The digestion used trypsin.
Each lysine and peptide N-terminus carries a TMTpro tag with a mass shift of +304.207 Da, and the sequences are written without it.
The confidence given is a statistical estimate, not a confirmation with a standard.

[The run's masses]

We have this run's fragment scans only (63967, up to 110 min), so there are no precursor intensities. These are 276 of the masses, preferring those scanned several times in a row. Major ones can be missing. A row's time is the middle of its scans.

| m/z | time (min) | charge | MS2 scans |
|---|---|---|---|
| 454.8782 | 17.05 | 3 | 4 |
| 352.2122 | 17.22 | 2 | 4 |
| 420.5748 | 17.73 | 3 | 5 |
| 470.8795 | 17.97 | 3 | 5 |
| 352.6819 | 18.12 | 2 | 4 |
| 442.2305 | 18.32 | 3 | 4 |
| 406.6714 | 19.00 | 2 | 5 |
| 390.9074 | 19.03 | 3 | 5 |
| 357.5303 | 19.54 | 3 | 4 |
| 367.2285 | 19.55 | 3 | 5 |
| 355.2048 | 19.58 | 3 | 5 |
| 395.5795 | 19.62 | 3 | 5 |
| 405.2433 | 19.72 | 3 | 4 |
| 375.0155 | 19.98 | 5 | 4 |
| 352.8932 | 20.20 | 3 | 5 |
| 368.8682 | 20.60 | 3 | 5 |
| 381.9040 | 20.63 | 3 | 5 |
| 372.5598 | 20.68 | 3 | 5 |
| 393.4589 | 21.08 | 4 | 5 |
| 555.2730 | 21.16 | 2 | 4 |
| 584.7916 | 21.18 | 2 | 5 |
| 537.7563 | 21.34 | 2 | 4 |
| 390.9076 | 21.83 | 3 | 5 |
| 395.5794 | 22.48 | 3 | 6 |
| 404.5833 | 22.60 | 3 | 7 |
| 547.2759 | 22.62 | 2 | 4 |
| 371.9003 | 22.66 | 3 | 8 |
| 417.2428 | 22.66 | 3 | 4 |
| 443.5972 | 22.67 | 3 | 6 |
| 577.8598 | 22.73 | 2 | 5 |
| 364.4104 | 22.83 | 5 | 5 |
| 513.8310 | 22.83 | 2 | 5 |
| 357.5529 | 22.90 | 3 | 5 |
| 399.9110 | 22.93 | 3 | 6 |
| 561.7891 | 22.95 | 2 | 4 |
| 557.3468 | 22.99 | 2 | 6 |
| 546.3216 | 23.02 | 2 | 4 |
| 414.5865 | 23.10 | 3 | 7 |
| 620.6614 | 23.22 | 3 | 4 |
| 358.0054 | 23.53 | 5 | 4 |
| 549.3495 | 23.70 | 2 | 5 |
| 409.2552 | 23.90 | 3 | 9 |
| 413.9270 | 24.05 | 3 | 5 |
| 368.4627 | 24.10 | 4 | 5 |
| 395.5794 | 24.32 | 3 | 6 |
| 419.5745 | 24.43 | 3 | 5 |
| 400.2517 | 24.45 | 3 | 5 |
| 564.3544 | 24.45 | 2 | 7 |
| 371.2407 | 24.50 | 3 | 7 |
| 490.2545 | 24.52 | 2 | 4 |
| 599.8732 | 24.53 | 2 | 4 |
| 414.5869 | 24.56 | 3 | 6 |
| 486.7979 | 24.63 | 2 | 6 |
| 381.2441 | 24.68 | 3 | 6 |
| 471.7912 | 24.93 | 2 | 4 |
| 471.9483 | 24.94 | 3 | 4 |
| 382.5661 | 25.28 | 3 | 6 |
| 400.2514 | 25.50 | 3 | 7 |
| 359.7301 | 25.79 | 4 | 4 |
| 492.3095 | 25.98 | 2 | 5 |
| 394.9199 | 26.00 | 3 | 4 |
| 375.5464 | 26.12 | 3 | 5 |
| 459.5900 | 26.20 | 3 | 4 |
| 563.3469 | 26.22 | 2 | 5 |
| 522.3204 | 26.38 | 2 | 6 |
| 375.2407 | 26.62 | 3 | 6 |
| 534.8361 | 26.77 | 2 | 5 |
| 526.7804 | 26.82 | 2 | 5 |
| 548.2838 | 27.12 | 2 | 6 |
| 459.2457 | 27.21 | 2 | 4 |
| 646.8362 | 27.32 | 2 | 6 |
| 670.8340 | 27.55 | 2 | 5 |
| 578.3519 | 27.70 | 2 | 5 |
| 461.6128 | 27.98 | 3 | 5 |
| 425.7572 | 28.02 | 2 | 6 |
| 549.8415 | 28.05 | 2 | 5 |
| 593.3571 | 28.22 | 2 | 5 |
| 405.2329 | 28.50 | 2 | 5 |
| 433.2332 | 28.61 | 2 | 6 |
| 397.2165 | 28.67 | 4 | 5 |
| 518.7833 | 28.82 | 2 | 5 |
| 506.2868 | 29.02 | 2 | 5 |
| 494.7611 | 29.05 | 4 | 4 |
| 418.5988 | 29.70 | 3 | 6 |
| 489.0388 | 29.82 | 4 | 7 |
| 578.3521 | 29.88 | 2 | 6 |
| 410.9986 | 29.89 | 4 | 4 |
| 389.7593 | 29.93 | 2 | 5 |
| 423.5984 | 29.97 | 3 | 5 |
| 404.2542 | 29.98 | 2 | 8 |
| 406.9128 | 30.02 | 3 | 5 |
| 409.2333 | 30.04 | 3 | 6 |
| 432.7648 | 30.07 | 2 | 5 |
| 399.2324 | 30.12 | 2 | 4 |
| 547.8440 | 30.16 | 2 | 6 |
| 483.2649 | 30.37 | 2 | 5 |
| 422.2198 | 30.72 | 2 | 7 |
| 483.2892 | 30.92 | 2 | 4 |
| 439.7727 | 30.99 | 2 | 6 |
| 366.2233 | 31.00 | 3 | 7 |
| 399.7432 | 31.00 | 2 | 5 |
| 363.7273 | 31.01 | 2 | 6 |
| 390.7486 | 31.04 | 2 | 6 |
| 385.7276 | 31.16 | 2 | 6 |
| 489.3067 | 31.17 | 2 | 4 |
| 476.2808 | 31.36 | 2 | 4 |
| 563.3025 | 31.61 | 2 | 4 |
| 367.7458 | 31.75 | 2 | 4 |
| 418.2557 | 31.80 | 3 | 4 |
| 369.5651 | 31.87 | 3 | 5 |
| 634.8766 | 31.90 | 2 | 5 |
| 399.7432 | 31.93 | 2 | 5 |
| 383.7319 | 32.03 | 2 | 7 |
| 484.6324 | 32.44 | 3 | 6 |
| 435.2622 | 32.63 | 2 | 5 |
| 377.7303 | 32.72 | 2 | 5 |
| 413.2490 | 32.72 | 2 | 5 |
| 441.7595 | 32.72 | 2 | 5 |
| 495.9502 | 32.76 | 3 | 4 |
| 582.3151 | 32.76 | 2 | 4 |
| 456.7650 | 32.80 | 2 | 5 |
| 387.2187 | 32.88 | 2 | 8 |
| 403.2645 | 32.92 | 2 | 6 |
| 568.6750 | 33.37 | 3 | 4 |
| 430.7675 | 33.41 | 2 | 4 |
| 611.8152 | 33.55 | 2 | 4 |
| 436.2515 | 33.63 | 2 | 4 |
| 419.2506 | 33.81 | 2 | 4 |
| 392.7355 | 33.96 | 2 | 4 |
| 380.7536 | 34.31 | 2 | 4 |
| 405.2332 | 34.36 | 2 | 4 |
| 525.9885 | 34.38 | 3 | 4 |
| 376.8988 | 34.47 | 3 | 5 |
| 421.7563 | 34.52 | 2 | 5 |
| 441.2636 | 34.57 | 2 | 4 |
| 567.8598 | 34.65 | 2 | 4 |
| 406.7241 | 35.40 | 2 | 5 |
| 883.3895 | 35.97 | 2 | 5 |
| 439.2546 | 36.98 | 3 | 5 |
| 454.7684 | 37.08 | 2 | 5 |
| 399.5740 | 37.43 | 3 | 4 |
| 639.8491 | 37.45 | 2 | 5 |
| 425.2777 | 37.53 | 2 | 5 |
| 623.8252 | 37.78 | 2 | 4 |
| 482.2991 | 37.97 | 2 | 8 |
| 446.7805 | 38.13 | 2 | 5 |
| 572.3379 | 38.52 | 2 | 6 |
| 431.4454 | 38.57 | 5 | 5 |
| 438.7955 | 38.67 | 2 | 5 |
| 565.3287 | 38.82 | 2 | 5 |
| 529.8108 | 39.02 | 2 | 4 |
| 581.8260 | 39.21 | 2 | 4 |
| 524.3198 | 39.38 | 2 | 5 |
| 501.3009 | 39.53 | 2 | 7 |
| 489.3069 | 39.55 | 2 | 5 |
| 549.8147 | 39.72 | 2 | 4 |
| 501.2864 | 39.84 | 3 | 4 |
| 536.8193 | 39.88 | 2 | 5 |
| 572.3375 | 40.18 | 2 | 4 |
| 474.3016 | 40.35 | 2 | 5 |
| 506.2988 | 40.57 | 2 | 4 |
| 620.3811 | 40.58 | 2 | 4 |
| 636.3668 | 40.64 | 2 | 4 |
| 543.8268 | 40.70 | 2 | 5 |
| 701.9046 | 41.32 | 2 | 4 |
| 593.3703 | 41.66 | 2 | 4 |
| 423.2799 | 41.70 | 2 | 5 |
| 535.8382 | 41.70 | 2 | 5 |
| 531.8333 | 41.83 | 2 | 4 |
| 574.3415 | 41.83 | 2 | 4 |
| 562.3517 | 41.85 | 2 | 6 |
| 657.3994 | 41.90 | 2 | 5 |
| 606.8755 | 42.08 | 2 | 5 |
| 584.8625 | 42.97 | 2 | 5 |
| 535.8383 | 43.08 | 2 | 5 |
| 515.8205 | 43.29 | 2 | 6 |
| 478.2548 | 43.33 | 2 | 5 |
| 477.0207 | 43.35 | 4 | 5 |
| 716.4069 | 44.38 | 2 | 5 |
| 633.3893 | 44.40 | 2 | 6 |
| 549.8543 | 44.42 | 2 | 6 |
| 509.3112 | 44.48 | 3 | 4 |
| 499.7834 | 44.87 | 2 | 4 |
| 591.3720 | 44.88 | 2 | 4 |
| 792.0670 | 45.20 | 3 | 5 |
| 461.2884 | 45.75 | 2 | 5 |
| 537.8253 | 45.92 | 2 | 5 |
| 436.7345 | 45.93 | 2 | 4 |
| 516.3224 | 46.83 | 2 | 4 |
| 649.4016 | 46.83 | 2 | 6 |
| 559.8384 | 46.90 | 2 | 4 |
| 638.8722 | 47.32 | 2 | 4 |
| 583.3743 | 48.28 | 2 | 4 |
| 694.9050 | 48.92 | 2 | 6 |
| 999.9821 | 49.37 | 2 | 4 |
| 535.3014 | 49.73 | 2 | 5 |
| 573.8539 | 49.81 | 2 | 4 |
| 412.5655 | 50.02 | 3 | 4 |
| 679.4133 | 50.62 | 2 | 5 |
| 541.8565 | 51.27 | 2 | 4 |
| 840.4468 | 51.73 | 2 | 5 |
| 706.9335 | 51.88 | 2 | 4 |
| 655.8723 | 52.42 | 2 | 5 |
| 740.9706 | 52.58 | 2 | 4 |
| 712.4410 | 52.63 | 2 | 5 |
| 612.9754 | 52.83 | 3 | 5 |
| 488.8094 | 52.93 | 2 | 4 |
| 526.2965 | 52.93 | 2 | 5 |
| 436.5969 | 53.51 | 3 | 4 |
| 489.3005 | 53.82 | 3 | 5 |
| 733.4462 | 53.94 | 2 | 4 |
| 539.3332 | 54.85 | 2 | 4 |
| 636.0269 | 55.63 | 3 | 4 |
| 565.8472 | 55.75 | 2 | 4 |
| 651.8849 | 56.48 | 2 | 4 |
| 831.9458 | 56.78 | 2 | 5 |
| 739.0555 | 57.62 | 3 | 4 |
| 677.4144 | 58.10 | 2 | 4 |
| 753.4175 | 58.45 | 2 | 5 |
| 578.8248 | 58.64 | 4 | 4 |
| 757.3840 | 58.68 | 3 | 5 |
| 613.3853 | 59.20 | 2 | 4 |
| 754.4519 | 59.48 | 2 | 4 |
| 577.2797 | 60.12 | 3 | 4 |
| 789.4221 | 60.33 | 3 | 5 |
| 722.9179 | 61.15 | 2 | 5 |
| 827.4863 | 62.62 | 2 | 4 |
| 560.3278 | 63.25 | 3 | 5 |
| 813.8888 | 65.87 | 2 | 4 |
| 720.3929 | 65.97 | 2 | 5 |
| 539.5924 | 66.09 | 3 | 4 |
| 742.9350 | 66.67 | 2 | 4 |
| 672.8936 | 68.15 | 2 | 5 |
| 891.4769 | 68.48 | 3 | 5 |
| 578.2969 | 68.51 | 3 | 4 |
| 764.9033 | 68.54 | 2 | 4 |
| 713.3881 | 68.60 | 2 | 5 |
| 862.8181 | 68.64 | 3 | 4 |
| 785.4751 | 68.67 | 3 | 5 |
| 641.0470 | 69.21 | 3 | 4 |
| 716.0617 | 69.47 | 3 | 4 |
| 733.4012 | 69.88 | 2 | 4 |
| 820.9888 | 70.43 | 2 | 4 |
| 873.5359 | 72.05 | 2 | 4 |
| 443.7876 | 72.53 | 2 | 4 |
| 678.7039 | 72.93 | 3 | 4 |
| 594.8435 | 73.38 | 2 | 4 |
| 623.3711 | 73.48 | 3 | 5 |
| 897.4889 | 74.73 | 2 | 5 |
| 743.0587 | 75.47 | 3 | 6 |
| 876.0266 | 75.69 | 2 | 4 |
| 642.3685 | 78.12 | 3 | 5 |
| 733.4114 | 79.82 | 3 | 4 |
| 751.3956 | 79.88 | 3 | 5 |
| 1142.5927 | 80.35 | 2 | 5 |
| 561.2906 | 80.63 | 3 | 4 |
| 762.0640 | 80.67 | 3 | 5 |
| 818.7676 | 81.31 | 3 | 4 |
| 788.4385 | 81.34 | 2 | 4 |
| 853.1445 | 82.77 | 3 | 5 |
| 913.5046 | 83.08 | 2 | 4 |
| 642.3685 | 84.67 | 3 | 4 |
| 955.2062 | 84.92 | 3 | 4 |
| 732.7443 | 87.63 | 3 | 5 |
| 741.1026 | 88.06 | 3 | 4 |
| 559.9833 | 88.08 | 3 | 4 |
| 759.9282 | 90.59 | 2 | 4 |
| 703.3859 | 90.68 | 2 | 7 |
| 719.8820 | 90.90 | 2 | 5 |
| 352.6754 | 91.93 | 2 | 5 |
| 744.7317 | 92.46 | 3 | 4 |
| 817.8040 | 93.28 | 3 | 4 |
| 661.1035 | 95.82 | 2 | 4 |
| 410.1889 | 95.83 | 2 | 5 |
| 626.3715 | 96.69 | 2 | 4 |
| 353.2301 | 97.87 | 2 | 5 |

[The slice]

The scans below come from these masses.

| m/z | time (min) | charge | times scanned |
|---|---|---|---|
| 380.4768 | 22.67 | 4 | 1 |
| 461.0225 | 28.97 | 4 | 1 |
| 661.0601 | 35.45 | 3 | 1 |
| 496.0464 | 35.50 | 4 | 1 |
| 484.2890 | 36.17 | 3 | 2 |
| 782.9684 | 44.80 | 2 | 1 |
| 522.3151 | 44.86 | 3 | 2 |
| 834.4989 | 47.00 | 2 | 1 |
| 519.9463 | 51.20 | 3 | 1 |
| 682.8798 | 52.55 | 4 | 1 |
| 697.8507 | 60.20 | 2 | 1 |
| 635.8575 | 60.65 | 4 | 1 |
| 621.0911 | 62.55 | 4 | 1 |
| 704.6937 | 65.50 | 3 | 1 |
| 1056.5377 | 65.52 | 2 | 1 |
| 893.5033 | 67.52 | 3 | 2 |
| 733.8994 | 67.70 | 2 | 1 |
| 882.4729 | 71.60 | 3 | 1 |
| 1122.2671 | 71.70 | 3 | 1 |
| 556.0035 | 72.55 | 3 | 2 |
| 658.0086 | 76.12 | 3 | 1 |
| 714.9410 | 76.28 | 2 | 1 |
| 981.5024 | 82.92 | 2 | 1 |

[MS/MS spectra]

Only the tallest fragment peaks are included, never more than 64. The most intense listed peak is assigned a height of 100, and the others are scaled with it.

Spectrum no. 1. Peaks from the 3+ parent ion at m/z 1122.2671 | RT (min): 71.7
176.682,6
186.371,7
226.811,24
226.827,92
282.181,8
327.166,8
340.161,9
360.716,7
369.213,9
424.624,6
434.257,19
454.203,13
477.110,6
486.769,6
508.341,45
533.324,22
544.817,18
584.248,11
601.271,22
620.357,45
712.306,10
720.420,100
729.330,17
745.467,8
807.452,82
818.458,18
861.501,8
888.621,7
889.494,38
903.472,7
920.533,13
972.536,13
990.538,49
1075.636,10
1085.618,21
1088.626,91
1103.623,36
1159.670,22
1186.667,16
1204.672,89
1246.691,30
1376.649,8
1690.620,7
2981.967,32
Peptide call: EVSPTATITPQNNFQSVSAPAISPDGK, high, 99%
Fragment matches:
176.682,6 unknown
186.371,7 unknown
226.811,24 unknown
226.827,92 unknown
282.181,8 internal-PAI
327.166,8 internal-TPQ
340.161,9 internal-PQN
360.716,7 y4++
369.213,9 internal-PAIS
424.624,6 unknown
434.257,19 b1
454.203,13 internal-PQNN
477.110,6 unknown
486.769,6 unknown
508.341,45 y2
533.324,22 b2
544.817,18 y8++
584.248,11 unknown
601.271,22 internal-PQNNF
620.357,45 b3
712.306,10 unknown
720.420,100 y4
729.330,17 internal-PQNNFQ
745.467,8 unknown
807.452,82 y5
818.458,18 b5
861.501,8 a6
888.621,7 unknown
889.494,38 b6
903.472,7 unknown
920.533,13 y6
972.536,13 b7-H2O
990.538,49 b7
1075.636,10 a8
1085.618,21 b8-H2O
1088.626,91 y8
1103.623,36 b8
1159.670,22 y9
1186.667,16 b9-H2O
1204.672,89 b9
1246.691,30 y10
1376.649,8 unknown
1690.620,7 unknown
2981.967,32 unknown

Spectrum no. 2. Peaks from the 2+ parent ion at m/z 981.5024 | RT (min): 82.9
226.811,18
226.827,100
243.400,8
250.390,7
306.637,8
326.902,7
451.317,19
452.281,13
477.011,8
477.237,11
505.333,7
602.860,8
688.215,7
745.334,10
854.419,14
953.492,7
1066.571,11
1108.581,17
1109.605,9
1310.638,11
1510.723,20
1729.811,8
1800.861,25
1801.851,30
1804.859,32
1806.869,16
Peptide call: FAESDVLYMANIER, fairly high, 90%
Fragment matches:
226.811,18 unknown
226.827,100 unknown
243.400,8 unknown
250.390,7 unknown
306.637,8 unknown
326.902,7 unknown
451.317,19 unknown
452.281,13 b1
477.011,8 unknown
477.237,11 unknown
505.333,7 unknown
602.860,8 unknown
688.215,7 unknown
745.334,10 unknown
854.419,14 b5
953.492,7 b6
1066.571,11 b7
1108.581,17 y9
1109.605,9 unknown
1310.638,11 y11
1510.723,20 y13
1729.811,8 unknown
1800.861,25 unknown
1801.851,30 unknown
1804.859,32 unknown
1806.869,16 unknown

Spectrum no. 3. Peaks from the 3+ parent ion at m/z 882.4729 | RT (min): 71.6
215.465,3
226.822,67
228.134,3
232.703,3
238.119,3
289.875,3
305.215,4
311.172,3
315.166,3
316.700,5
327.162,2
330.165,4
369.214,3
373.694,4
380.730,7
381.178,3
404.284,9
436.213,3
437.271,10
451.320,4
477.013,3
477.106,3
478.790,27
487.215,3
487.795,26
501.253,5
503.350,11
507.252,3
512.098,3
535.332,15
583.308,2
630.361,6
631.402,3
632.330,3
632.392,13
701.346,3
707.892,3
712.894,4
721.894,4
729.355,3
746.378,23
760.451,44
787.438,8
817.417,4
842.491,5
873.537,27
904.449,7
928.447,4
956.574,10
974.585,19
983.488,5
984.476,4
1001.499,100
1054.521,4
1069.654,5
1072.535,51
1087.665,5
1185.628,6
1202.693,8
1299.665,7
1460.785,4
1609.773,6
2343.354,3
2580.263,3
Peptide call: VVEQITLDGSNIAPSAPAAASSSR, high, 99%
Fragment matches:
215.465,3 unknown
226.822,67 unknown
228.134,3 internal-NI
232.703,3 unknown
238.119,3 unknown
289.875,3 unknown
305.215,4 whole tag
311.172,3 internal-APAA
315.166,3 internal-SNI
316.700,5 unknown
327.162,2 unknown
330.165,4 internal-TLD
369.214,3 internal-IAPS
373.694,4 y8++
380.730,7 unknown
381.178,3 unknown
404.284,9 b1
436.213,3 y4
437.271,10 unknown
451.320,4 unknown
477.013,3 unknown
477.106,3 unknown
478.790,27 unknown
487.215,3 unknown
487.795,26 unknown
501.253,5 y11++
503.350,11 b2
507.252,3 y5
512.098,3 unknown
535.332,15 unknown
583.308,2 unknown
630.361,6 unknown
631.402,3 unknown
632.330,3 unknown
632.392,13 b3
701.346,3 unknown
707.892,3 unknown
712.894,4 unknown
721.894,4 unknown
729.355,3 y8-NH3
746.378,23 y8
760.451,44 b4
787.438,8 unknown
817.417,4 y9
842.491,5 unknown
873.537,27 b5
904.449,7 y10
928.447,4 unknown
956.574,10 b6-H2O
974.585,19 b6
983.488,5 y11-H2O
984.476,4 y11-NH3
1001.499,100 y11
1054.521,4 y12-H2O
1069.654,5 b7-H2O
1072.535,51 y12
1087.665,5 b7
1185.628,6 y13
1202.693,8 b8
1299.665,7 y14
1460.785,4 b11
1609.773,6 unknown
2343.354,3 unknown
2580.263,3 unknown

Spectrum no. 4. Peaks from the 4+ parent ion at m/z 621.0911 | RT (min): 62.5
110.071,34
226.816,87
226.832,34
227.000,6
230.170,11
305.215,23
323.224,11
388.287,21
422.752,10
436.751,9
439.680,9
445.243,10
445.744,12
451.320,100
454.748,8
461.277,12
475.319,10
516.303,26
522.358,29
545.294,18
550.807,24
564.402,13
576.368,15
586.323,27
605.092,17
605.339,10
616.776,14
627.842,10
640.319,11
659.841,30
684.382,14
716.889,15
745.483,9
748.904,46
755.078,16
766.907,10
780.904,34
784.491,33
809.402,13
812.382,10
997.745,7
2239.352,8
Peptide call: GREPQLDAM(ox)LEHYGIK, high, 99%
Fragment matches:
110.071,34 immonium H
226.816,87 unknown
226.832,34 unknown
227.000,6 unknown
230.170,11 unknown
305.215,23 whole tag
323.224,11 unknown
388.287,21 unknown
422.752,10 unknown
436.751,9 b5++
439.680,9 unknown
445.243,10 unknown
445.744,12 unknown
451.320,100 y1
454.748,8 unknown
461.277,12 y5++
475.319,10 unknown
516.303,26 unknown
522.358,29 unknown
545.294,18 unknown
550.807,24 b7++
564.402,13 y2
576.368,15 unknown
586.323,27 b8++
605.092,17 precursor-CH4SO++++
605.339,10 precursor-CH4SO++++ M+1
616.776,14 unknown
627.842,10 unknown
640.319,11 unknown
659.841,30 b9++
684.382,14 unknown
716.889,15 unknown
745.483,9 unknown
748.904,46 unknown
755.078,16 unknown
766.907,10 unknown
780.904,34 b11++
784.491,33 y4
809.402,13 unknown
812.382,10 unknown
997.745,7 unknown
2239.352,8 unknown

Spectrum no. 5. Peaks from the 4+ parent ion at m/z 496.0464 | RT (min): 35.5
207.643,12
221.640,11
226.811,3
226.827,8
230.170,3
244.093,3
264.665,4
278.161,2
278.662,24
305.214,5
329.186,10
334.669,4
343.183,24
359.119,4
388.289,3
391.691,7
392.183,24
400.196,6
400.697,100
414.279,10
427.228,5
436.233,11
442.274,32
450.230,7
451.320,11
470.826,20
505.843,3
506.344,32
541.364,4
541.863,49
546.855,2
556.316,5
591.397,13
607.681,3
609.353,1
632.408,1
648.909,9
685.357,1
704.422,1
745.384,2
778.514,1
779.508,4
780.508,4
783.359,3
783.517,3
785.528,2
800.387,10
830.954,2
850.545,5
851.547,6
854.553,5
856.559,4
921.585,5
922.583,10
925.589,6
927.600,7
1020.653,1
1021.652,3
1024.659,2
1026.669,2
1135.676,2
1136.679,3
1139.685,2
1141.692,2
Peptide call: HNEDVAAGKK, high, 99%
Fragment matches:
207.643,12 unknown
221.640,11 b1++
226.811,3 unknown
226.827,8 unknown
230.170,3 unknown
244.093,3 internal-NE
264.665,4 unknown
278.161,2 unknown
278.662,24 b2++
305.214,5 whole tag
329.186,10 unknown
334.669,4 b3-NH3++
343.183,24 b3++
359.119,4 internal-NED
388.289,3 unknown
391.691,7 b4-H2O++
392.183,24 b4-NH3++
400.196,6 unknown
400.697,100 b4++
414.279,10 a1
427.228,5 unknown
436.233,11 unknown
442.274,32 b1
450.230,7 b5++
451.320,11 y1
470.826,20 y3++
505.843,3 unknown
506.344,32 y4++
541.364,4 unknown
541.863,49 y5++
546.855,2 unknown
556.316,5 b2
591.397,13 y6++
607.681,3 unknown
609.353,1 unknown
632.408,1 internal-AAGK
648.909,9 y7++
685.357,1 b3
704.422,1 y8-H2O++
745.384,2 unknown
778.514,1 unknown
779.508,4 unknown
780.508,4 unknown
783.359,3 b4-NH3
783.517,3 unknown
785.528,2 unknown
800.387,10 b4
830.954,2 unknown
850.545,5 unknown
851.547,6 unknown
854.553,5 unknown
856.559,4 unknown
921.585,5 unknown
922.583,10 unknown
925.589,6 unknown
927.600,7 unknown
1020.653,1 unknown
1021.652,3 unknown
1024.659,2 unknown
1026.669,2 unknown
1135.676,2 unknown
1136.679,3 unknown
1139.685,2 unknown
1141.692,2 unknown

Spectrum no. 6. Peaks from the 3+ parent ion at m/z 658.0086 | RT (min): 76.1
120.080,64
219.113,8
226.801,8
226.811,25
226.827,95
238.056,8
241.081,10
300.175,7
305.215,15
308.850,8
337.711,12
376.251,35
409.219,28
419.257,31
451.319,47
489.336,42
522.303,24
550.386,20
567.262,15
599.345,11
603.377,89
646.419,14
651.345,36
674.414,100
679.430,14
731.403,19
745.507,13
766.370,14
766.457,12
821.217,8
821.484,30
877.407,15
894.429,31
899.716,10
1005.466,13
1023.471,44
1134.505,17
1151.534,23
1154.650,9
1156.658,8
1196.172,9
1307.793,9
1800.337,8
Peptide call: ALNAFQEQDEIFSR, high, 99%
Fragment matches:
120.080,64 immonium F
219.113,8 internal-AF
226.801,8 unknown
226.811,25 unknown
226.827,95 unknown
238.056,8 unknown
241.081,10 unknown
300.175,7 unknown
305.215,15 whole tag
308.850,8 unknown
337.711,12 unknown
376.251,35 b1
409.219,28 y3
419.257,31 unknown
451.319,47 unknown
489.336,42 b2
522.303,24 y4
550.386,20 unknown
567.262,15 y9-H2O++
599.345,11 unknown
603.377,89 b3
646.419,14 a4
651.345,36 y5
674.414,100 b4
679.430,14 unknown
731.403,19 unknown
745.507,13 unknown
766.370,14 y6
766.457,12 unknown
821.217,8 unknown
821.484,30 b5
877.407,15 y7-NH3
894.429,31 y7
899.716,10 unknown
1005.466,13 y8-H2O
1023.471,44 y8
1134.505,17 y9-NH3
1151.534,23 y9
1154.650,9 unknown
1156.658,8 unknown
1196.172,9 unknown
1307.793,9 unknown
1800.337,8 unknown

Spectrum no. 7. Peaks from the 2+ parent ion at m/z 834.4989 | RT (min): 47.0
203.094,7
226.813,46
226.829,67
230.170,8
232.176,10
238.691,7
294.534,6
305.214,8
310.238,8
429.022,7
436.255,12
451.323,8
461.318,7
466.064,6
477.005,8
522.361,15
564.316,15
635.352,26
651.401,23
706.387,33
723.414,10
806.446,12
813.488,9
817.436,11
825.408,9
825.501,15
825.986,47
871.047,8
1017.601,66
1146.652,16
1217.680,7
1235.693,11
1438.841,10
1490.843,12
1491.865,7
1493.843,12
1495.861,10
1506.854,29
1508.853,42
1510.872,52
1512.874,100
Peptide call: RSQILDEAK, fairly high, 90%
Fragment matches:
203.094,7 unknown
226.813,46 unknown
226.829,67 unknown
230.170,8 unknown
232.176,10 unknown
238.691,7 unknown
294.534,6 unknown
305.214,8 whole tag
310.238,8 unknown
429.022,7 unknown
436.255,12 unknown
451.323,8 y1
461.318,7 b1
466.064,6 unknown
477.005,8 unknown
522.361,15 y2
564.316,15 unknown
635.352,26 unknown
651.401,23 y3
706.387,33 unknown
723.414,10 unknown
806.446,12 unknown
813.488,9 unknown
817.436,11 unknown
825.408,9 unknown
825.501,15 precursor-H2O++
825.986,47 precursor-NH3++
871.047,8 unknown
1017.601,66 b6
1146.652,16 b7
1217.680,7 b8
1235.693,11 unknown
1438.841,10 unknown
1490.843,12 unknown
1491.865,7 unknown
1493.843,12 unknown
1495.861,10 unknown
1506.854,29 unknown
1508.853,42 unknown
1510.872,52 unknown
1512.874,100 unknown

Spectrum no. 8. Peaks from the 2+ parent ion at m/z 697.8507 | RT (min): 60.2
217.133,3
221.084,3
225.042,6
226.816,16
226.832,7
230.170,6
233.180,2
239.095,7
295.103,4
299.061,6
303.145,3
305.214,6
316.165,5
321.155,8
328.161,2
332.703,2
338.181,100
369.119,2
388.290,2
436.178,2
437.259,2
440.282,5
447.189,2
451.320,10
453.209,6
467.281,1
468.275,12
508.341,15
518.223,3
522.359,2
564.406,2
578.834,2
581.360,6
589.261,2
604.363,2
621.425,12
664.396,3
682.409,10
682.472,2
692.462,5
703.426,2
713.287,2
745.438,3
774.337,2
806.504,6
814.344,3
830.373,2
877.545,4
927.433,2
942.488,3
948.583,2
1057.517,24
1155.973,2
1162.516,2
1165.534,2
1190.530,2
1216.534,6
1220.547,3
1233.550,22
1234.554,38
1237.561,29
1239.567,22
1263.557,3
Peptide call: YITMEDYR, high, 98%
Fragment matches:
217.133,3 unknown
221.084,3 unknown
225.042,6 unknown
226.816,16 unknown
226.832,7 unknown
230.170,6 unknown
233.180,2 unknown
239.095,7 unknown
295.103,4 unknown
299.061,6 unknown
303.145,3 unknown
305.214,6 whole tag
316.165,5 unknown
321.155,8 y2-NH3
328.161,2 unknown
332.703,2 unknown
338.181,100 y2
369.119,2 unknown
388.290,2 unknown
436.178,2 y3-NH3
437.259,2 unknown
440.282,5 a1
447.189,2 unknown
451.320,10 unknown
453.209,6 y3
467.281,1 unknown
468.275,12 b1
508.341,15 unknown
518.223,3 unknown
522.359,2 unknown
564.406,2 unknown
578.834,2 unknown
581.360,6 b2
589.261,2 unknown
604.363,2 unknown
621.425,12 unknown
664.396,3 b3-H2O
682.409,10 b3
682.472,2 unknown
692.462,5 unknown
703.426,2 unknown
713.287,2 y5
745.438,3 unknown
774.337,2 unknown
806.504,6 unknown
814.344,3 y6
830.373,2 unknown
877.545,4 unknown
927.433,2 y7
942.488,3 b5
948.583,2 unknown
1057.517,24 b6
1155.973,2 unknown
1162.516,2 unknown
1165.534,2 unknown
1190.530,2 unknown
1216.534,6 unknown
1220.547,3 unknown
1233.550,22 unknown
1234.554,38 unknown
1237.561,29 unknown
1239.567,22 unknown
1263.557,3 unknown

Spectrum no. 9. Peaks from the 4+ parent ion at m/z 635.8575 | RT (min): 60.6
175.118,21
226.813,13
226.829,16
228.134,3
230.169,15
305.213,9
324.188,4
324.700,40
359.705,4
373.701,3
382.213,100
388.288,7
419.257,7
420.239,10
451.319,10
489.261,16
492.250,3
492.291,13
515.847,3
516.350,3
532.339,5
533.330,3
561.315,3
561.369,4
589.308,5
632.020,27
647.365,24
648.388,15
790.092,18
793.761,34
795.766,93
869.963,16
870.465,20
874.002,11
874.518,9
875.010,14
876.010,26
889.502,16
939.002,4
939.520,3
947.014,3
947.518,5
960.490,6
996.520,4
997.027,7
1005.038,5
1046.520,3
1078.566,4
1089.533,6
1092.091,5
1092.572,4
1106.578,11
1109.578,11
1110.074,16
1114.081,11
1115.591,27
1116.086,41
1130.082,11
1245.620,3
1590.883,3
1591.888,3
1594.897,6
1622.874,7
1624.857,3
Peptide call: NLDAGKAGVEVDDRGFIR, high, 99%
Fragment matches:
175.118,21 y1
226.813,13 unknown
226.829,16 unknown
228.134,3 internal-AGV
230.169,15 unknown
305.213,9 whole tag
324.188,4 unknown
324.700,40 y5++
359.705,4 unknown
373.701,3 y6-NH3++
382.213,100 y6++
388.288,7 unknown
419.257,7 b1
420.239,10 unknown
451.319,10 unknown
489.261,16 y8++
492.250,3 unknown
492.291,13 y4
515.847,3 unknown
516.350,3 unknown
532.339,5 b2
533.330,3 unknown
561.315,3 unknown
561.369,4 internal-AGK
589.308,5 unknown
632.020,27 y15+++
647.365,24 b3
648.388,15 y5
790.092,18 unknown
793.761,34 unknown
795.766,93 unknown
869.963,16 unknown
870.465,20 unknown
874.002,11 unknown
874.518,9 unknown
875.010,14 unknown
876.010,26 unknown
889.502,16 b12++
939.002,4 y15-NH3++
939.520,3 unknown
947.014,3 b13++
947.518,5 y15++
960.490,6 y8-NH3
996.520,4 y16-NH3++
997.027,7 y16-NH3++ M+1
1005.038,5 y16++
1046.520,3 unknown
1078.566,4 unknown
1089.533,6 y9-NH3
1092.091,5 unknown
1092.572,4 unknown
1106.578,11 unknown
1109.578,11 unknown
1110.074,16 unknown
1114.081,11 unknown
1115.591,27 unknown
1116.086,41 unknown
1130.082,11 unknown
1245.620,3 y11-NH3
1590.883,3 unknown
1591.888,3 unknown
1594.897,6 unknown
1622.874,7 unknown
1624.857,3 unknown

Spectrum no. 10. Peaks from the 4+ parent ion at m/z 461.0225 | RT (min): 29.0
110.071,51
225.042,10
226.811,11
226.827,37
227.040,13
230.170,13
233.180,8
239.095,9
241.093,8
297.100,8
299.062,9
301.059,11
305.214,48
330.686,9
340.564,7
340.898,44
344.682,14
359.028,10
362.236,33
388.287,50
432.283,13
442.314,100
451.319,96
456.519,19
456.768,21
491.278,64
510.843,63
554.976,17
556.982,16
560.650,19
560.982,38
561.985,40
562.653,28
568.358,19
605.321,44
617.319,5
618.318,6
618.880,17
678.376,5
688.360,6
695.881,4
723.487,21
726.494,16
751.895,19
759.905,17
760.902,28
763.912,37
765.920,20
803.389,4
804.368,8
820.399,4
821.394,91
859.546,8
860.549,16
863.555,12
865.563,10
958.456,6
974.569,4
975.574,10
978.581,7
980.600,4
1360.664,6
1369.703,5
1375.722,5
Peptide call: GENTDHKK, high, 99%
Fragment matches:
110.071,51 immonium H
225.042,10 unknown
226.811,11 unknown
226.827,37 unknown
227.040,13 unknown
230.170,13 unknown
233.180,8 unknown
239.095,9 unknown
241.093,8 unknown
297.100,8 unknown
299.062,9 unknown
301.059,11 unknown
305.214,48 whole tag
330.686,9 unknown
340.564,7 unknown
340.898,44 y3+++
344.682,14 unknown
359.028,10 unknown
362.236,33 b1
388.287,50 unknown
432.283,13 unknown
442.314,100 y2++
451.319,96 y1
456.519,19 precursor-H2O++++
456.768,21 precursor-NH3++++
491.278,64 b2
510.843,63 y3++
554.976,17 unknown
556.982,16 unknown
560.650,19 unknown
560.982,38 unknown
561.985,40 unknown
562.653,28 unknown
568.358,19 y4++
605.321,44 b3
617.319,5 unknown
618.318,6 unknown
618.880,17 y5++
678.376,5 unknown
688.360,6 b4-H2O
695.881,4 b7++
723.487,21 unknown
726.494,16 unknown
751.895,19 unknown
759.905,17 unknown
760.902,28 unknown
763.912,37 unknown
765.920,20 unknown
803.389,4 b5-H2O
804.368,8 b5-NH3
820.399,4 unknown
821.394,91 b5
859.546,8 unknown
860.549,16 unknown
863.555,12 unknown
865.563,10 unknown
958.456,6 b6
974.569,4 unknown
975.574,10 unknown
978.581,7 unknown
980.600,4 unknown
1360.664,6 unknown
1369.703,5 unknown
1375.722,5 unknown

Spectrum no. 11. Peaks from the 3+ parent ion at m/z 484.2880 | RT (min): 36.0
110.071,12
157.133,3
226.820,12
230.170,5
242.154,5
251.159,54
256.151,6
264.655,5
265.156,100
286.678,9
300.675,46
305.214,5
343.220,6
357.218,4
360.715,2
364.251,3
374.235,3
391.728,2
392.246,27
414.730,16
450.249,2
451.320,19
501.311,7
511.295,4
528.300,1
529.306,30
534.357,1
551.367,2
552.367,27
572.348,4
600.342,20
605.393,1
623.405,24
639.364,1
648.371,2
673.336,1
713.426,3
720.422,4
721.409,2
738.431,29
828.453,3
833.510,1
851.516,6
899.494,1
Peptide call: SHIEGATK, high, 98%
Fragment matches:
110.071,12 immonium H
157.133,3 unknown
226.820,12 unknown
230.170,5 unknown
242.154,5 unknown
251.159,54 unknown
256.151,6 b2-H2O++
264.655,5 unknown
265.156,100 b2++
286.678,9 unknown
300.675,46 unknown
305.214,5 whole tag
343.220,6 unknown
357.218,4 unknown
360.715,2 unknown
364.251,3 a1
374.235,3 unknown
391.728,2 unknown
392.246,27 b1
414.730,16 b5++
450.249,2 b6++
451.320,19 y1
501.311,7 a2
511.295,4 b2-H2O
528.300,1 unknown
529.306,30 b2
534.357,1 y2-H2O
551.367,2 unknown
552.367,27 y2
572.348,4 unknown
600.342,20 unknown
605.393,1 y3-H2O
623.405,24 y3
639.364,1 unknown
648.371,2 unknown
673.336,1 unknown
713.426,3 unknown
720.422,4 unknown
721.409,2 unknown
738.431,29 unknown
828.453,3 b5
833.510,1 unknown
851.516,6 unknown
899.494,1 b6

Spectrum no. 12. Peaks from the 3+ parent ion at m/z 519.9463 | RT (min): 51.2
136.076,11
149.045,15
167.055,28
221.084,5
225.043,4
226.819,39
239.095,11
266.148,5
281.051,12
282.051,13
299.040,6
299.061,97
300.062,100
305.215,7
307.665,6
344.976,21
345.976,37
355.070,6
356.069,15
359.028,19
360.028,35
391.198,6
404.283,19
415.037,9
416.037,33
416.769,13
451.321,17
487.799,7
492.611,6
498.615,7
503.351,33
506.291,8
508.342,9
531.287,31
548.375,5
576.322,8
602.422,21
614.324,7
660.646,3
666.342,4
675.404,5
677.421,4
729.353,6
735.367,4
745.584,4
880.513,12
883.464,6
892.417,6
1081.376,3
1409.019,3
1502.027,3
Peptide call: VVVYDM(ox)PGTTR, fairly high, 95%
Fragment matches:
136.076,11 immonium Y
149.045,15 unknown
167.055,28 unknown
221.084,5 unknown
225.043,4 unknown
226.819,39 unknown
239.095,11 unknown
266.148,5 y5++
281.051,12 unknown
282.051,13 unknown
299.040,6 unknown
299.061,97 unknown
300.062,100 unknown
305.215,7 whole tag
307.665,6 unknown
344.976,21 unknown
345.976,37 unknown
355.070,6 unknown
356.069,15 unknown
359.028,19 unknown
360.028,35 unknown
391.198,6 unknown
404.283,19 b1
415.037,9 unknown
416.037,33 unknown
416.769,13 unknown
451.321,17 unknown
487.799,7 unknown
492.611,6 unknown
498.615,7 precursor-CH4SO+++
503.351,33 b2
506.291,8 unknown
508.342,9 unknown
531.287,31 y5
548.375,5 unknown
576.322,8 unknown
602.422,21 b3
614.324,7 y6-CH4SO
660.646,3 unknown
666.342,4 unknown
675.404,5 unknown
677.421,4 unknown
729.353,6 y7-CH4SO
735.367,4 unknown
745.584,4 unknown
880.513,12 b5
883.464,6 unknown
892.417,6 y8-CH4SO
1081.376,3 unknown
1409.019,3 unknown
1502.027,3 unknown

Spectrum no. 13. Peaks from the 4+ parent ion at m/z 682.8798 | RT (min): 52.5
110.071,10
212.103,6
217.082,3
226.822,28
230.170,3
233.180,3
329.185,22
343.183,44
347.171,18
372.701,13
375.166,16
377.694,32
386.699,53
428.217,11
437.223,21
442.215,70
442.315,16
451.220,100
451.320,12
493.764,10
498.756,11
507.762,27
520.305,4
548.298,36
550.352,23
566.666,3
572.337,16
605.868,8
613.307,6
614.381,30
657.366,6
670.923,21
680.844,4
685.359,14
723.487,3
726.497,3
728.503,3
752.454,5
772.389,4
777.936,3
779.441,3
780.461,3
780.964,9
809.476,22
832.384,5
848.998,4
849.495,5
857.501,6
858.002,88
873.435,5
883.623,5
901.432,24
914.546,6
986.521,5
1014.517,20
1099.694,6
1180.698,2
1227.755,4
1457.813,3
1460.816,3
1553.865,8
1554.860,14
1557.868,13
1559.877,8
Peptide call: NEHSELPGGYIQTDKK, high, 99%
Fragment matches:
110.071,10 immonium H
212.103,6 internal-PGG
217.082,3 internal-SE
226.822,28 unknown
230.170,3 unknown
233.180,3 unknown
329.185,22 unknown
343.183,44 b3++
347.171,18 unknown
372.701,13 unknown
375.166,16 internal-PGGY
377.694,32 b4-H2O++
386.699,53 b4++
428.217,11 unknown
437.223,21 unknown
442.215,70 b5-H2O++
442.315,16 y2++
451.220,100 b5++
451.320,12 y1
493.764,10 unknown
498.756,11 b6-H2O++
507.762,27 b6++
520.305,4 a2
548.298,36 b2
550.352,23 y4++
566.666,3 unknown
572.337,16 y10+++
605.868,8 y5-NH3++
613.307,6 b9++
614.381,30 y5++
657.366,6 a3
670.923,21 y6++
680.844,4 unknown
685.359,14 b3
723.487,3 unknown
726.497,3 unknown
728.503,3 unknown
752.454,5 y7++
772.389,4 b4
777.936,3 unknown
779.441,3 unknown
780.461,3 unknown
780.964,9 y8++
809.476,22 y9++
832.384,5 unknown
848.998,4 y10-H2O++
849.495,5 y10-NH3++
857.501,6 unknown
858.002,88 y10++
873.435,5 a5
883.623,5 y2
901.432,24 b5
914.546,6 y11++
986.521,5 a6
1014.517,20 b6
1099.694,6 y4
1180.698,2 unknown
1227.755,4 y5
1457.813,3 unknown
1460.816,3 unknown
1553.865,8 unknown
1554.860,14 unknown
1557.868,13 unknown
1559.877,8 unknown

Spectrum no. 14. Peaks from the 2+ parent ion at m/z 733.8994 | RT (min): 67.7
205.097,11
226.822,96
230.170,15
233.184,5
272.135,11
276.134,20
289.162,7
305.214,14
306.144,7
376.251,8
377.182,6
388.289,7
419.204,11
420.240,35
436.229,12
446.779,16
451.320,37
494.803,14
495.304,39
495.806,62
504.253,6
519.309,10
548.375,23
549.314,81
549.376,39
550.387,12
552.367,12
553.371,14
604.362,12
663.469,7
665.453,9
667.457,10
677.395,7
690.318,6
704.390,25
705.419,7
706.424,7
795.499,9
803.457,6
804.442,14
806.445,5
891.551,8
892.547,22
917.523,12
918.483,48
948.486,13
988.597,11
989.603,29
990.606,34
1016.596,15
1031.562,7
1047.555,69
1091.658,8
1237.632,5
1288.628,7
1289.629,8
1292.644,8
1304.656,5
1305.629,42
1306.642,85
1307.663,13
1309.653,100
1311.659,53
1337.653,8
Peptide call: DVGQVDIFGGR, high, 99%
Fragment matches:
205.097,11 unknown
226.822,96 unknown
230.170,15 unknown
233.184,5 unknown
272.135,11 y3-NH3
276.134,20 unknown
289.162,7 y3
305.214,14 whole tag
306.144,7 unknown
376.251,8 unknown
377.182,6 unknown
388.289,7 unknown
419.204,11 y4-NH3
420.240,35 b1
436.229,12 y4
446.779,16 unknown
451.320,37 unknown
494.803,14 unknown
495.304,39 unknown
495.806,62 unknown
504.253,6 unknown
519.309,10 b2
548.375,23 unknown
549.314,81 y5
549.376,39 unknown
550.387,12 unknown
552.367,12 unknown
553.371,14 unknown
604.362,12 unknown
663.469,7 unknown
665.453,9 unknown
667.457,10 unknown
677.395,7 unknown
690.318,6 unknown
704.390,25 b4
705.419,7 unknown
706.424,7 unknown
795.499,9 unknown
803.457,6 b5
804.442,14 unknown
806.445,5 unknown
891.551,8 unknown
892.547,22 unknown
917.523,12 unknown
918.483,48 b6
948.486,13 y9
988.597,11 unknown
989.603,29 unknown
990.606,34 unknown
1016.596,15 unknown
1031.562,7 b7
1047.555,69 y10
1091.658,8 unknown
1237.632,5 unknown
1288.628,7 unknown
1289.629,8 unknown
1292.644,8 unknown
1304.656,5 unknown
1305.629,42 unknown
1306.642,85 unknown
1307.663,13 unknown
1309.653,100 unknown
1311.659,53 unknown
1337.653,8 unknown
Likely co-fragmented peptide: ALDEALVK (2+, m/z 733.96): y1 451.320, y2 550.387, b3 604.362, y3 663.469, b5 804.442, b6 917.523, b7 1016.596, y7 1091.658

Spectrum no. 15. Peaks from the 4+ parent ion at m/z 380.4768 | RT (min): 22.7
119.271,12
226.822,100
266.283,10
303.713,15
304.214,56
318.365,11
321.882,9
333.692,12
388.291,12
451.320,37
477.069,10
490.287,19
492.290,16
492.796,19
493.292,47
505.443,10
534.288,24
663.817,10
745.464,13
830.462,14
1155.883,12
Peptide call: none found

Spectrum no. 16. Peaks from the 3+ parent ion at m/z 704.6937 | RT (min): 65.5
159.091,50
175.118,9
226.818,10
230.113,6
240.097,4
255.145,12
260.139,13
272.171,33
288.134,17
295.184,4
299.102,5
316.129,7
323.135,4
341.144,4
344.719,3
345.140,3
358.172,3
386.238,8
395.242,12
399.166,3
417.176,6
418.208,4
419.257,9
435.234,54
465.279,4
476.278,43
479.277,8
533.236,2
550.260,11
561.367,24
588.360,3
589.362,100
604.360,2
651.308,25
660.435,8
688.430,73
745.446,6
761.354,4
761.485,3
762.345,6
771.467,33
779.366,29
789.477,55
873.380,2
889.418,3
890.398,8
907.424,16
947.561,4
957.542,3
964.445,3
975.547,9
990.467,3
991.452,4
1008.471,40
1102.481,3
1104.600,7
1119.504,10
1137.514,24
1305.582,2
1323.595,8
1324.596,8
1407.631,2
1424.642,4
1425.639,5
Peptide call: NGLVTWETQQTDYPR, high, 99%
Fragment matches:
159.091,50 immonium W
175.118,9 y1
226.818,10 unknown
230.113,6 internal-TQ
240.097,4 unknown
255.145,12 y2-NH3
260.139,13 internal-TW-CO
272.171,33 y2
288.134,17 internal-TW
295.184,4 unknown
299.102,5 unknown
316.129,7 internal-WE
323.135,4 unknown
341.144,4 unknown
344.719,3 unknown
345.140,3 internal-QTD
358.172,3 internal-TQQ
386.238,8 unknown
395.242,12 unknown
399.166,3 internal-TWE-H2O
417.176,6 internal-TWE
418.208,4 y3-NH3
419.257,9 b1
435.234,54 y3
465.279,4 unknown
476.278,43 b2
479.277,8 unknown
533.236,2 y4-NH3
550.260,11 y4
561.367,24 a3
588.360,3 unknown
589.362,100 b3
604.360,2 unknown
651.308,25 y5
660.435,8 a4
688.430,73 b4
745.446,6 unknown
761.354,4 y6-H2O
761.485,3 a5
762.345,6 unknown
771.467,33 b5-H2O
779.366,29 y6
789.477,55 b5
873.380,2 unknown
889.418,3 y7-H2O
890.398,8 y7-NH3
907.424,16 y7
947.561,4 a6
957.542,3 b6-H2O
964.445,3 unknown
975.547,9 b6
990.467,3 y8-H2O
991.452,4 y8-NH3
1008.471,40 y8
1102.481,3 unknown
1104.600,7 b7
1119.504,10 y9-H2O
1137.514,24 y9
1305.582,2 y10-H2O
1323.595,8 y10
1324.596,8 y10 M+1
1407.631,2 unknown
1424.642,4 y11
1425.639,5 y11 M+1

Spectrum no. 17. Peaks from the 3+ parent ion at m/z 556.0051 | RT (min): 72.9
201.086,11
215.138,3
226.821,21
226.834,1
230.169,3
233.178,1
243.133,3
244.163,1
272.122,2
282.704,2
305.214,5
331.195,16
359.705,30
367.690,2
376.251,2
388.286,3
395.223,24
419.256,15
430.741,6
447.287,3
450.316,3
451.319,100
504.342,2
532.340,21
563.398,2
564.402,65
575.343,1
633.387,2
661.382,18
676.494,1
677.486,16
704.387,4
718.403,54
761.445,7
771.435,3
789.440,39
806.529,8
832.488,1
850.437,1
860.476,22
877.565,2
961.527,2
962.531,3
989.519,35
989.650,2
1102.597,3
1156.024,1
Peptide call: NLEGAAELIK, high, 99%
Fragment matches:
201.086,11 internal-AE
215.138,3 internal-LE-CO
226.821,21 unknown
226.834,1 unknown
230.169,3 unknown
233.178,1 unknown
243.133,3 internal-LE
244.163,1 unknown
272.122,2 internal-AAE
282.704,2 y2++
305.214,5 whole tag
331.195,16 unknown
359.705,30 unknown
367.690,2 unknown
376.251,2 unknown
388.286,3 unknown
395.223,24 unknown
419.256,15 b1
430.741,6 unknown
447.287,3 unknown
450.316,3 unknown
451.319,100 y1
504.342,2 a2
532.340,21 b2
563.398,2 unknown
564.402,65 y2
575.343,1 unknown
633.387,2 a3
661.382,18 b3
676.494,1 unknown
677.486,16 y3
704.387,4 unknown
718.403,54 b4
761.445,7 a5
771.435,3 b5-H2O
789.440,39 b5
806.529,8 y4
832.488,1 a6
850.437,1 unknown
860.476,22 b6
877.565,2 y5
961.527,2 a7
962.531,3 unknown
989.519,35 b7
989.650,2 unknown
1102.597,3 b8
1156.024,1 unknown

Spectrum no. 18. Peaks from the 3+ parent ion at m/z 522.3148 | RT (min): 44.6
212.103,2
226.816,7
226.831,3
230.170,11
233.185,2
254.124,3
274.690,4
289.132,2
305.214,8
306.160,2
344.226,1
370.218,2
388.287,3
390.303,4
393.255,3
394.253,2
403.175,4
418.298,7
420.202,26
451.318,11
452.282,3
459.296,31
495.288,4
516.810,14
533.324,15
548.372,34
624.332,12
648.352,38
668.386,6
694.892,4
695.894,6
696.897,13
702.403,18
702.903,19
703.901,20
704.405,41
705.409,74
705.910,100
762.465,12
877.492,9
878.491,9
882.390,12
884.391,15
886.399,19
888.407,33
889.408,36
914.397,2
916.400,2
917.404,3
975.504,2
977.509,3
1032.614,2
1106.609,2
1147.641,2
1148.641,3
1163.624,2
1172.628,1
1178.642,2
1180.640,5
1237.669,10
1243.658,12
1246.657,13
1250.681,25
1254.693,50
Peptide call: LDDVNRPK, high, 98%
Fragment matches:
212.103,2 unknown
226.816,7 unknown
226.831,3 unknown
230.170,11 unknown
233.185,2 unknown
254.124,3 unknown
274.690,4 y2++
289.132,2 unknown
305.214,8 whole tag
306.160,2 unknown
344.226,1 y3-NH3++
370.218,2 unknown
388.287,3 unknown
390.303,4 a1
393.255,3 unknown
394.253,2 unknown
403.175,4 unknown
418.298,7 b1
420.202,26 unknown
451.318,11 y1
452.282,3 unknown
459.296,31 y5++
495.288,4 unknown
516.810,14 y6++
533.324,15 b2
548.372,34 y2
624.332,12 unknown
648.352,38 b3
668.386,6 unknown
694.892,4 unknown
695.894,6 unknown
696.897,13 unknown
702.403,18 unknown
702.903,19 unknown
703.901,20 unknown
704.405,41 unknown
705.409,74 unknown
705.910,100 unknown
762.465,12 unknown
877.492,9 unknown
878.491,9 unknown
882.390,12 unknown
884.391,15 unknown
886.399,19 unknown
888.407,33 unknown
889.408,36 unknown
914.397,2 unknown
916.400,2 unknown
917.404,3 unknown
975.504,2 unknown
977.509,3 unknown
1032.614,2 y6
1106.609,2 unknown
1147.641,2 y7
1148.641,3 y7 M+1
1163.624,2 unknown
1172.628,1 unknown
1178.642,2 unknown
1180.640,5 unknown
1237.669,10 unknown
1243.658,12 unknown
1246.657,13 unknown
1250.681,25 unknown
1254.693,50 unknown

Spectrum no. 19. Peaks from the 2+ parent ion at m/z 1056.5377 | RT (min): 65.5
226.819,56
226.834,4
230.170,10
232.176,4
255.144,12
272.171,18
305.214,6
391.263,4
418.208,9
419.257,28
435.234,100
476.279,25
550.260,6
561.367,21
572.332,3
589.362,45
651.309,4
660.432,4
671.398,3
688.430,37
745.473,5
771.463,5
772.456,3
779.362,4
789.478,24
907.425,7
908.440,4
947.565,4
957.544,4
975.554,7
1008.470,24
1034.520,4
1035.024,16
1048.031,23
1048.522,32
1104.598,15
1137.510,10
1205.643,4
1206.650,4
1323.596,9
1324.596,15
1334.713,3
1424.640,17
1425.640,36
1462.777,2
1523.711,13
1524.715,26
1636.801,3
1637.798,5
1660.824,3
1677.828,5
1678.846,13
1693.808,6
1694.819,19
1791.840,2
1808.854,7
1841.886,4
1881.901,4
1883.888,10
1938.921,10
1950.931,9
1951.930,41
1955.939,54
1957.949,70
Same neutral mass as scan 16, in a different charge state and at about the same time. Recurring here: scan 16's y4, y5, y6, y7, y8, y9, y10 and y11.
Peptide call: NGLVTWETQQTDYPR, high, 99%
Fragment matches:
226.819,56 unknown
226.834,4 unknown
230.170,10 unknown
232.176,4 unknown
255.144,12 y2-NH3
272.171,18 y2
305.214,6 whole tag
391.263,4 a1
418.208,9 y3-NH3
419.257,28 b1
435.234,100 y3
476.279,25 b2
550.260,6 y4
561.367,21 a3
572.332,3 b3-NH3
589.362,45 b3
651.309,4 y5
660.432,4 a4
671.398,3 b4-NH3
688.430,37 b4
745.473,5 unknown
771.463,5 b5-H2O
772.456,3 b5-NH3
779.362,4 y6
789.478,24 b5
907.425,7 y7
908.440,4 unknown
947.565,4 a6
957.544,4 b6-H2O
975.554,7 b6
1008.470,24 y8
1034.520,4 unknown
1035.024,16 unknown
1048.031,23 precursor-NH3++
1048.522,32 unknown
1104.598,15 b7
1137.510,10 y9
1205.643,4 b8
1206.650,4 b8 M+1
1323.596,9 y10
1324.596,15 unknown
1334.713,3 unknown
1424.640,17 y11
1425.640,36 unknown
1462.777,2 unknown
1523.711,13 y12
1524.715,26 unknown
1636.801,3 y13
1637.798,5 y13 M+1
1660.824,3 b12-NH3
1677.828,5 b12
1678.846,13 unknown
1693.808,6 y14
1694.819,19 unknown
1791.840,2 unknown
1808.854,7 unknown
1841.886,4 unknown
1881.901,4 unknown
1883.888,10 unknown
1938.921,10 unknown
1950.931,9 unknown
1951.930,41 unknown
1955.939,54 unknown
1957.949,70 unknown

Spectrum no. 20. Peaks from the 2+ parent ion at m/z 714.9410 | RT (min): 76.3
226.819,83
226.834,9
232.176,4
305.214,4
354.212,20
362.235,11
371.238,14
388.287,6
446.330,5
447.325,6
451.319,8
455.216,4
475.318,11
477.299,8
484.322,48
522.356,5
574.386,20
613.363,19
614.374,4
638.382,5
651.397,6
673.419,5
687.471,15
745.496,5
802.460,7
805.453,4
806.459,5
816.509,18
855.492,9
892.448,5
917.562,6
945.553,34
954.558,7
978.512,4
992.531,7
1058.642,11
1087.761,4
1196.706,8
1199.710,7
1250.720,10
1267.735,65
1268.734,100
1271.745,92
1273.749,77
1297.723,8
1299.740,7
Peptide call: GLVIEEIPVR, high, 99%
Fragment matches:
226.819,83 unknown
226.834,9 unknown
232.176,4 unknown
305.214,4 whole tag
354.212,20 y3-NH3
362.235,11 b1
371.238,14 y3
388.287,6 unknown
446.330,5 unknown
447.325,6 a2
451.319,8 unknown
455.216,4 unknown
475.318,11 b2
477.299,8 unknown
484.322,48 y4
522.356,5 unknown
574.386,20 b3
613.363,19 y5
614.374,4 unknown
638.382,5 unknown
651.397,6 unknown
673.419,5 unknown
687.471,15 b4
745.496,5 unknown
802.460,7 unknown
805.453,4 unknown
806.459,5 unknown
816.509,18 b5
855.492,9 y7
892.448,5 unknown
917.562,6 a6
945.553,34 b6
954.558,7 y8
978.512,4 unknown
992.531,7 unknown
1058.642,11 b7
1087.761,4 unknown
1196.706,8 unknown
1199.710,7 unknown
1250.720,10 unknown
1267.735,65 unknown
1268.734,100 unknown
1271.745,92 unknown
1273.749,77 unknown
1297.723,8 unknown
1299.740,7 unknown

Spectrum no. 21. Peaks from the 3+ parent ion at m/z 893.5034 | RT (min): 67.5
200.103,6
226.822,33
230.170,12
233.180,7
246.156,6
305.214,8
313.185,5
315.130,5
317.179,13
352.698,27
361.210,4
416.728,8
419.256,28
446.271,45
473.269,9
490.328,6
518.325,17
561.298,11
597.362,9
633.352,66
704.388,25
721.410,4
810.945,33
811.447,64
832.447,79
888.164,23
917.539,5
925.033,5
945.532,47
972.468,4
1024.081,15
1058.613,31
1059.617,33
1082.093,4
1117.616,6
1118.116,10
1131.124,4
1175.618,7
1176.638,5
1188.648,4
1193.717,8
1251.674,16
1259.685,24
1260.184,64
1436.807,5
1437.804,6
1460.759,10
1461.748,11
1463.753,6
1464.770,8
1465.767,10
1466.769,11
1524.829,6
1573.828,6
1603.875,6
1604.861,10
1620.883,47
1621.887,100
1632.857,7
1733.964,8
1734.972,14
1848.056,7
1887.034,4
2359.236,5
Peptide call: NVDAQLLPSNESLKDTVAR, high, 99%
Fragment matches:
200.103,6 internal-AQ
226.822,33 unknown
230.170,12 unknown
233.180,7 unknown
246.156,6 y2
305.214,8 whole tag
313.185,5 internal-AQL
315.130,5 internal-DAQ
317.179,13 unknown
352.698,27 unknown
361.210,4 unknown
416.728,8 unknown
419.256,28 b1
446.271,45 y4
473.269,9 unknown
490.328,6 a2
518.325,17 b2
561.298,11 y5
597.362,9 y8++
633.352,66 b3
704.388,25 b4
721.410,4 unknown
810.945,33 y12++
811.447,64 y12++ M+1
832.447,79 b5
888.164,23 unknown
917.539,5 a6
925.033,5 unknown
945.532,47 b6
972.468,4 unknown
1024.081,15 unknown
1058.613,31 b7
1059.617,33 b7 M+1
1082.093,4 unknown
1117.616,6 unknown
1118.116,10 unknown
1131.124,4 unknown
1175.618,7 unknown
1176.638,5 unknown
1188.648,4 unknown
1193.717,8 y8
1251.674,16 unknown
1259.685,24 unknown
1260.184,64 unknown
1436.807,5 y10
1437.804,6 y10 M+1
1460.759,10 unknown
1461.748,11 unknown
1463.753,6 unknown
1464.770,8 unknown
1465.767,10 unknown
1466.769,11 unknown
1524.829,6 unknown
1573.828,6 unknown
1603.875,6 unknown
1604.861,10 unknown
1620.883,47 y12
1621.887,100 unknown
1632.857,7 unknown
1733.964,8 y13
1734.972,14 y13 M+1
1848.056,7 unknown
1887.034,4 unknown
2359.236,5 unknown

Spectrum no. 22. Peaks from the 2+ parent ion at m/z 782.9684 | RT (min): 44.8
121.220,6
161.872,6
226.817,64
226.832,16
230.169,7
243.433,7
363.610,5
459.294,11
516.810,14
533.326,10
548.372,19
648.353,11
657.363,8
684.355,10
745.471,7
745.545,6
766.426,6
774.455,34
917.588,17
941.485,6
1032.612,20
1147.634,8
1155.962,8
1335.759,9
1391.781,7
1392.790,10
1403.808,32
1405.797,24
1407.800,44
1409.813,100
Same neutral mass as scan 18, at another charge and at about the same time. The peaks in common include scan 18's b2, b3, y2, y5++, y6, y6++ and y7.
Peptide call: LDDVNRPK, fairly high, 95%
Fragment matches:
121.220,6 unknown
161.872,6 unknown
226.817,64 unknown
226.832,16 unknown
230.169,7 unknown
243.433,7 unknown
363.610,5 unknown
459.294,11 y5++
516.810,14 y6++
533.326,10 b2
548.372,19 y2
648.353,11 b3
657.363,8 unknown
684.355,10 unknown
745.471,7 unknown
745.545,6 unknown
766.426,6 unknown
774.455,34 precursor-NH3++
917.588,17 y5
941.485,6 unknown
1032.612,20 y6
1147.634,8 y7
1155.962,8 unknown
1335.759,9 unknown
1391.781,7 unknown
1392.790,10 unknown
1403.808,32 unknown
1405.797,24 unknown
1407.800,44 unknown
1409.813,100 unknown

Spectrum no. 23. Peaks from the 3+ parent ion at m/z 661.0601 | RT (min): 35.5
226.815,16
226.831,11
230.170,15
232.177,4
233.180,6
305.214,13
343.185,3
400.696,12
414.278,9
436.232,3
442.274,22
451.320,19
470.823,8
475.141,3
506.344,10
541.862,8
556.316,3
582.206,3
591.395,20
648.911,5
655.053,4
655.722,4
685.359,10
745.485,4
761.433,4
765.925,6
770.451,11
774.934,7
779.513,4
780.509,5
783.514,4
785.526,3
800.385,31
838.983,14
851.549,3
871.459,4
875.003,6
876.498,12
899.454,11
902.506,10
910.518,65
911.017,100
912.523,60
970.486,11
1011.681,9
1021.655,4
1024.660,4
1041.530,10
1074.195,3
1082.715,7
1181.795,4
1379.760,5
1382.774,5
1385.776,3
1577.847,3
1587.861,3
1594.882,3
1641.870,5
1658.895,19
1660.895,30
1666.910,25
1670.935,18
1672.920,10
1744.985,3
Same neutral mass as scan 5, in a different charge state and at about the same time. Recurring here: scan 5's b4, b4++, y1, y3++, y4++, y5++, y6++ and y7++.
Peptide call: HNEDVAAGKK, high, 99%
Fragment matches:
226.815,16 unknown
226.831,11 unknown
230.170,15 unknown
232.177,4 unknown
233.180,6 unknown
305.214,13 whole tag
343.185,3 b3++
400.696,12 b4++
414.278,9 a1
436.232,3 unknown
442.274,22 b1
451.320,19 y1
470.823,8 y3++
475.141,3 unknown
506.344,10 y4++
541.862,8 y5++
556.316,3 b2
582.206,3 unknown
591.395,20 y6++
648.911,5 y7++
655.053,4 precursor-H2O+++
655.722,4 unknown
685.359,10 b3
745.485,4 unknown
761.433,4 unknown
765.925,6 b9++
770.451,11 y9++
774.934,7 unknown
779.513,4 unknown
780.509,5 unknown
783.514,4 unknown
785.526,3 unknown
800.385,31 b4
838.983,14 unknown
851.549,3 unknown
871.459,4 a5
875.003,6 unknown
876.498,12 unknown
899.454,11 b5
902.506,10 unknown
910.518,65 unknown
911.017,100 unknown
912.523,60 unknown
970.486,11 b6
1011.681,9 y4
1021.655,4 unknown
1024.660,4 unknown
1041.530,10 b7
1074.195,3 unknown
1082.715,7 y5
1181.795,4 y6
1379.760,5 unknown
1382.774,5 unknown
1385.776,3 unknown
1577.847,3 unknown
1587.861,3 unknown
1594.882,3 unknown
1641.870,5 unknown
1658.895,19 unknown
1660.895,30 unknown
1666.910,25 unknown
1670.935,18 unknown
1672.920,10 unknown
1744.985,3 unknown

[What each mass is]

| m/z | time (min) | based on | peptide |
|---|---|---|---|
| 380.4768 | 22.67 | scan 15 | not assigned |
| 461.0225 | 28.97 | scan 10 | GENTDHKK |
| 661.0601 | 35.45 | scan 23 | HNEDVAAGKK |
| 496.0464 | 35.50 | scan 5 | HNEDVAAGKK |
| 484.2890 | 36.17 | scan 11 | SHIEGATK |
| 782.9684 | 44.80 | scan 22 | LDDVNRPK |
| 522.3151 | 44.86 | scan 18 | LDDVNRPK |
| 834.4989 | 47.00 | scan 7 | RSQILDEAK |
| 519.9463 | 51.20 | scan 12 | VVVYDM(ox)PGTTR |
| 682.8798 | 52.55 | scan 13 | NEHSELPGGYIQTDKK |
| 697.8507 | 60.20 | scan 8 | YITMEDYR |
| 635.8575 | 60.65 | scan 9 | NLDAGKAGVEVDDRGFIR |
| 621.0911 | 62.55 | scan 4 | GREPQLDAM(ox)LEHYGIK |
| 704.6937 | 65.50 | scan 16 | NGLVTWETQQTDYPR |
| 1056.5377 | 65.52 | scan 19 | NGLVTWETQQTDYPR |
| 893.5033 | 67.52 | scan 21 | NVDAQLLPSNESLKDTVAR |
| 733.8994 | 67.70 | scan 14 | DVGQVDIFGGR |
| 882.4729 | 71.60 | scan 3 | VVEQITLDGSNIAPSAPAAASSSR |
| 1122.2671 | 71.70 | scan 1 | EVSPTATITPQNNFQSVSAPAISPDGK |
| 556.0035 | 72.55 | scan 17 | NLEGAAELIK |
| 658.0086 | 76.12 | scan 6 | ALNAFQEQDEIFSR |
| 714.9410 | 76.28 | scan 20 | GLVIEEIPVR |
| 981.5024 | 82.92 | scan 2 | FAESDVLYMANIER |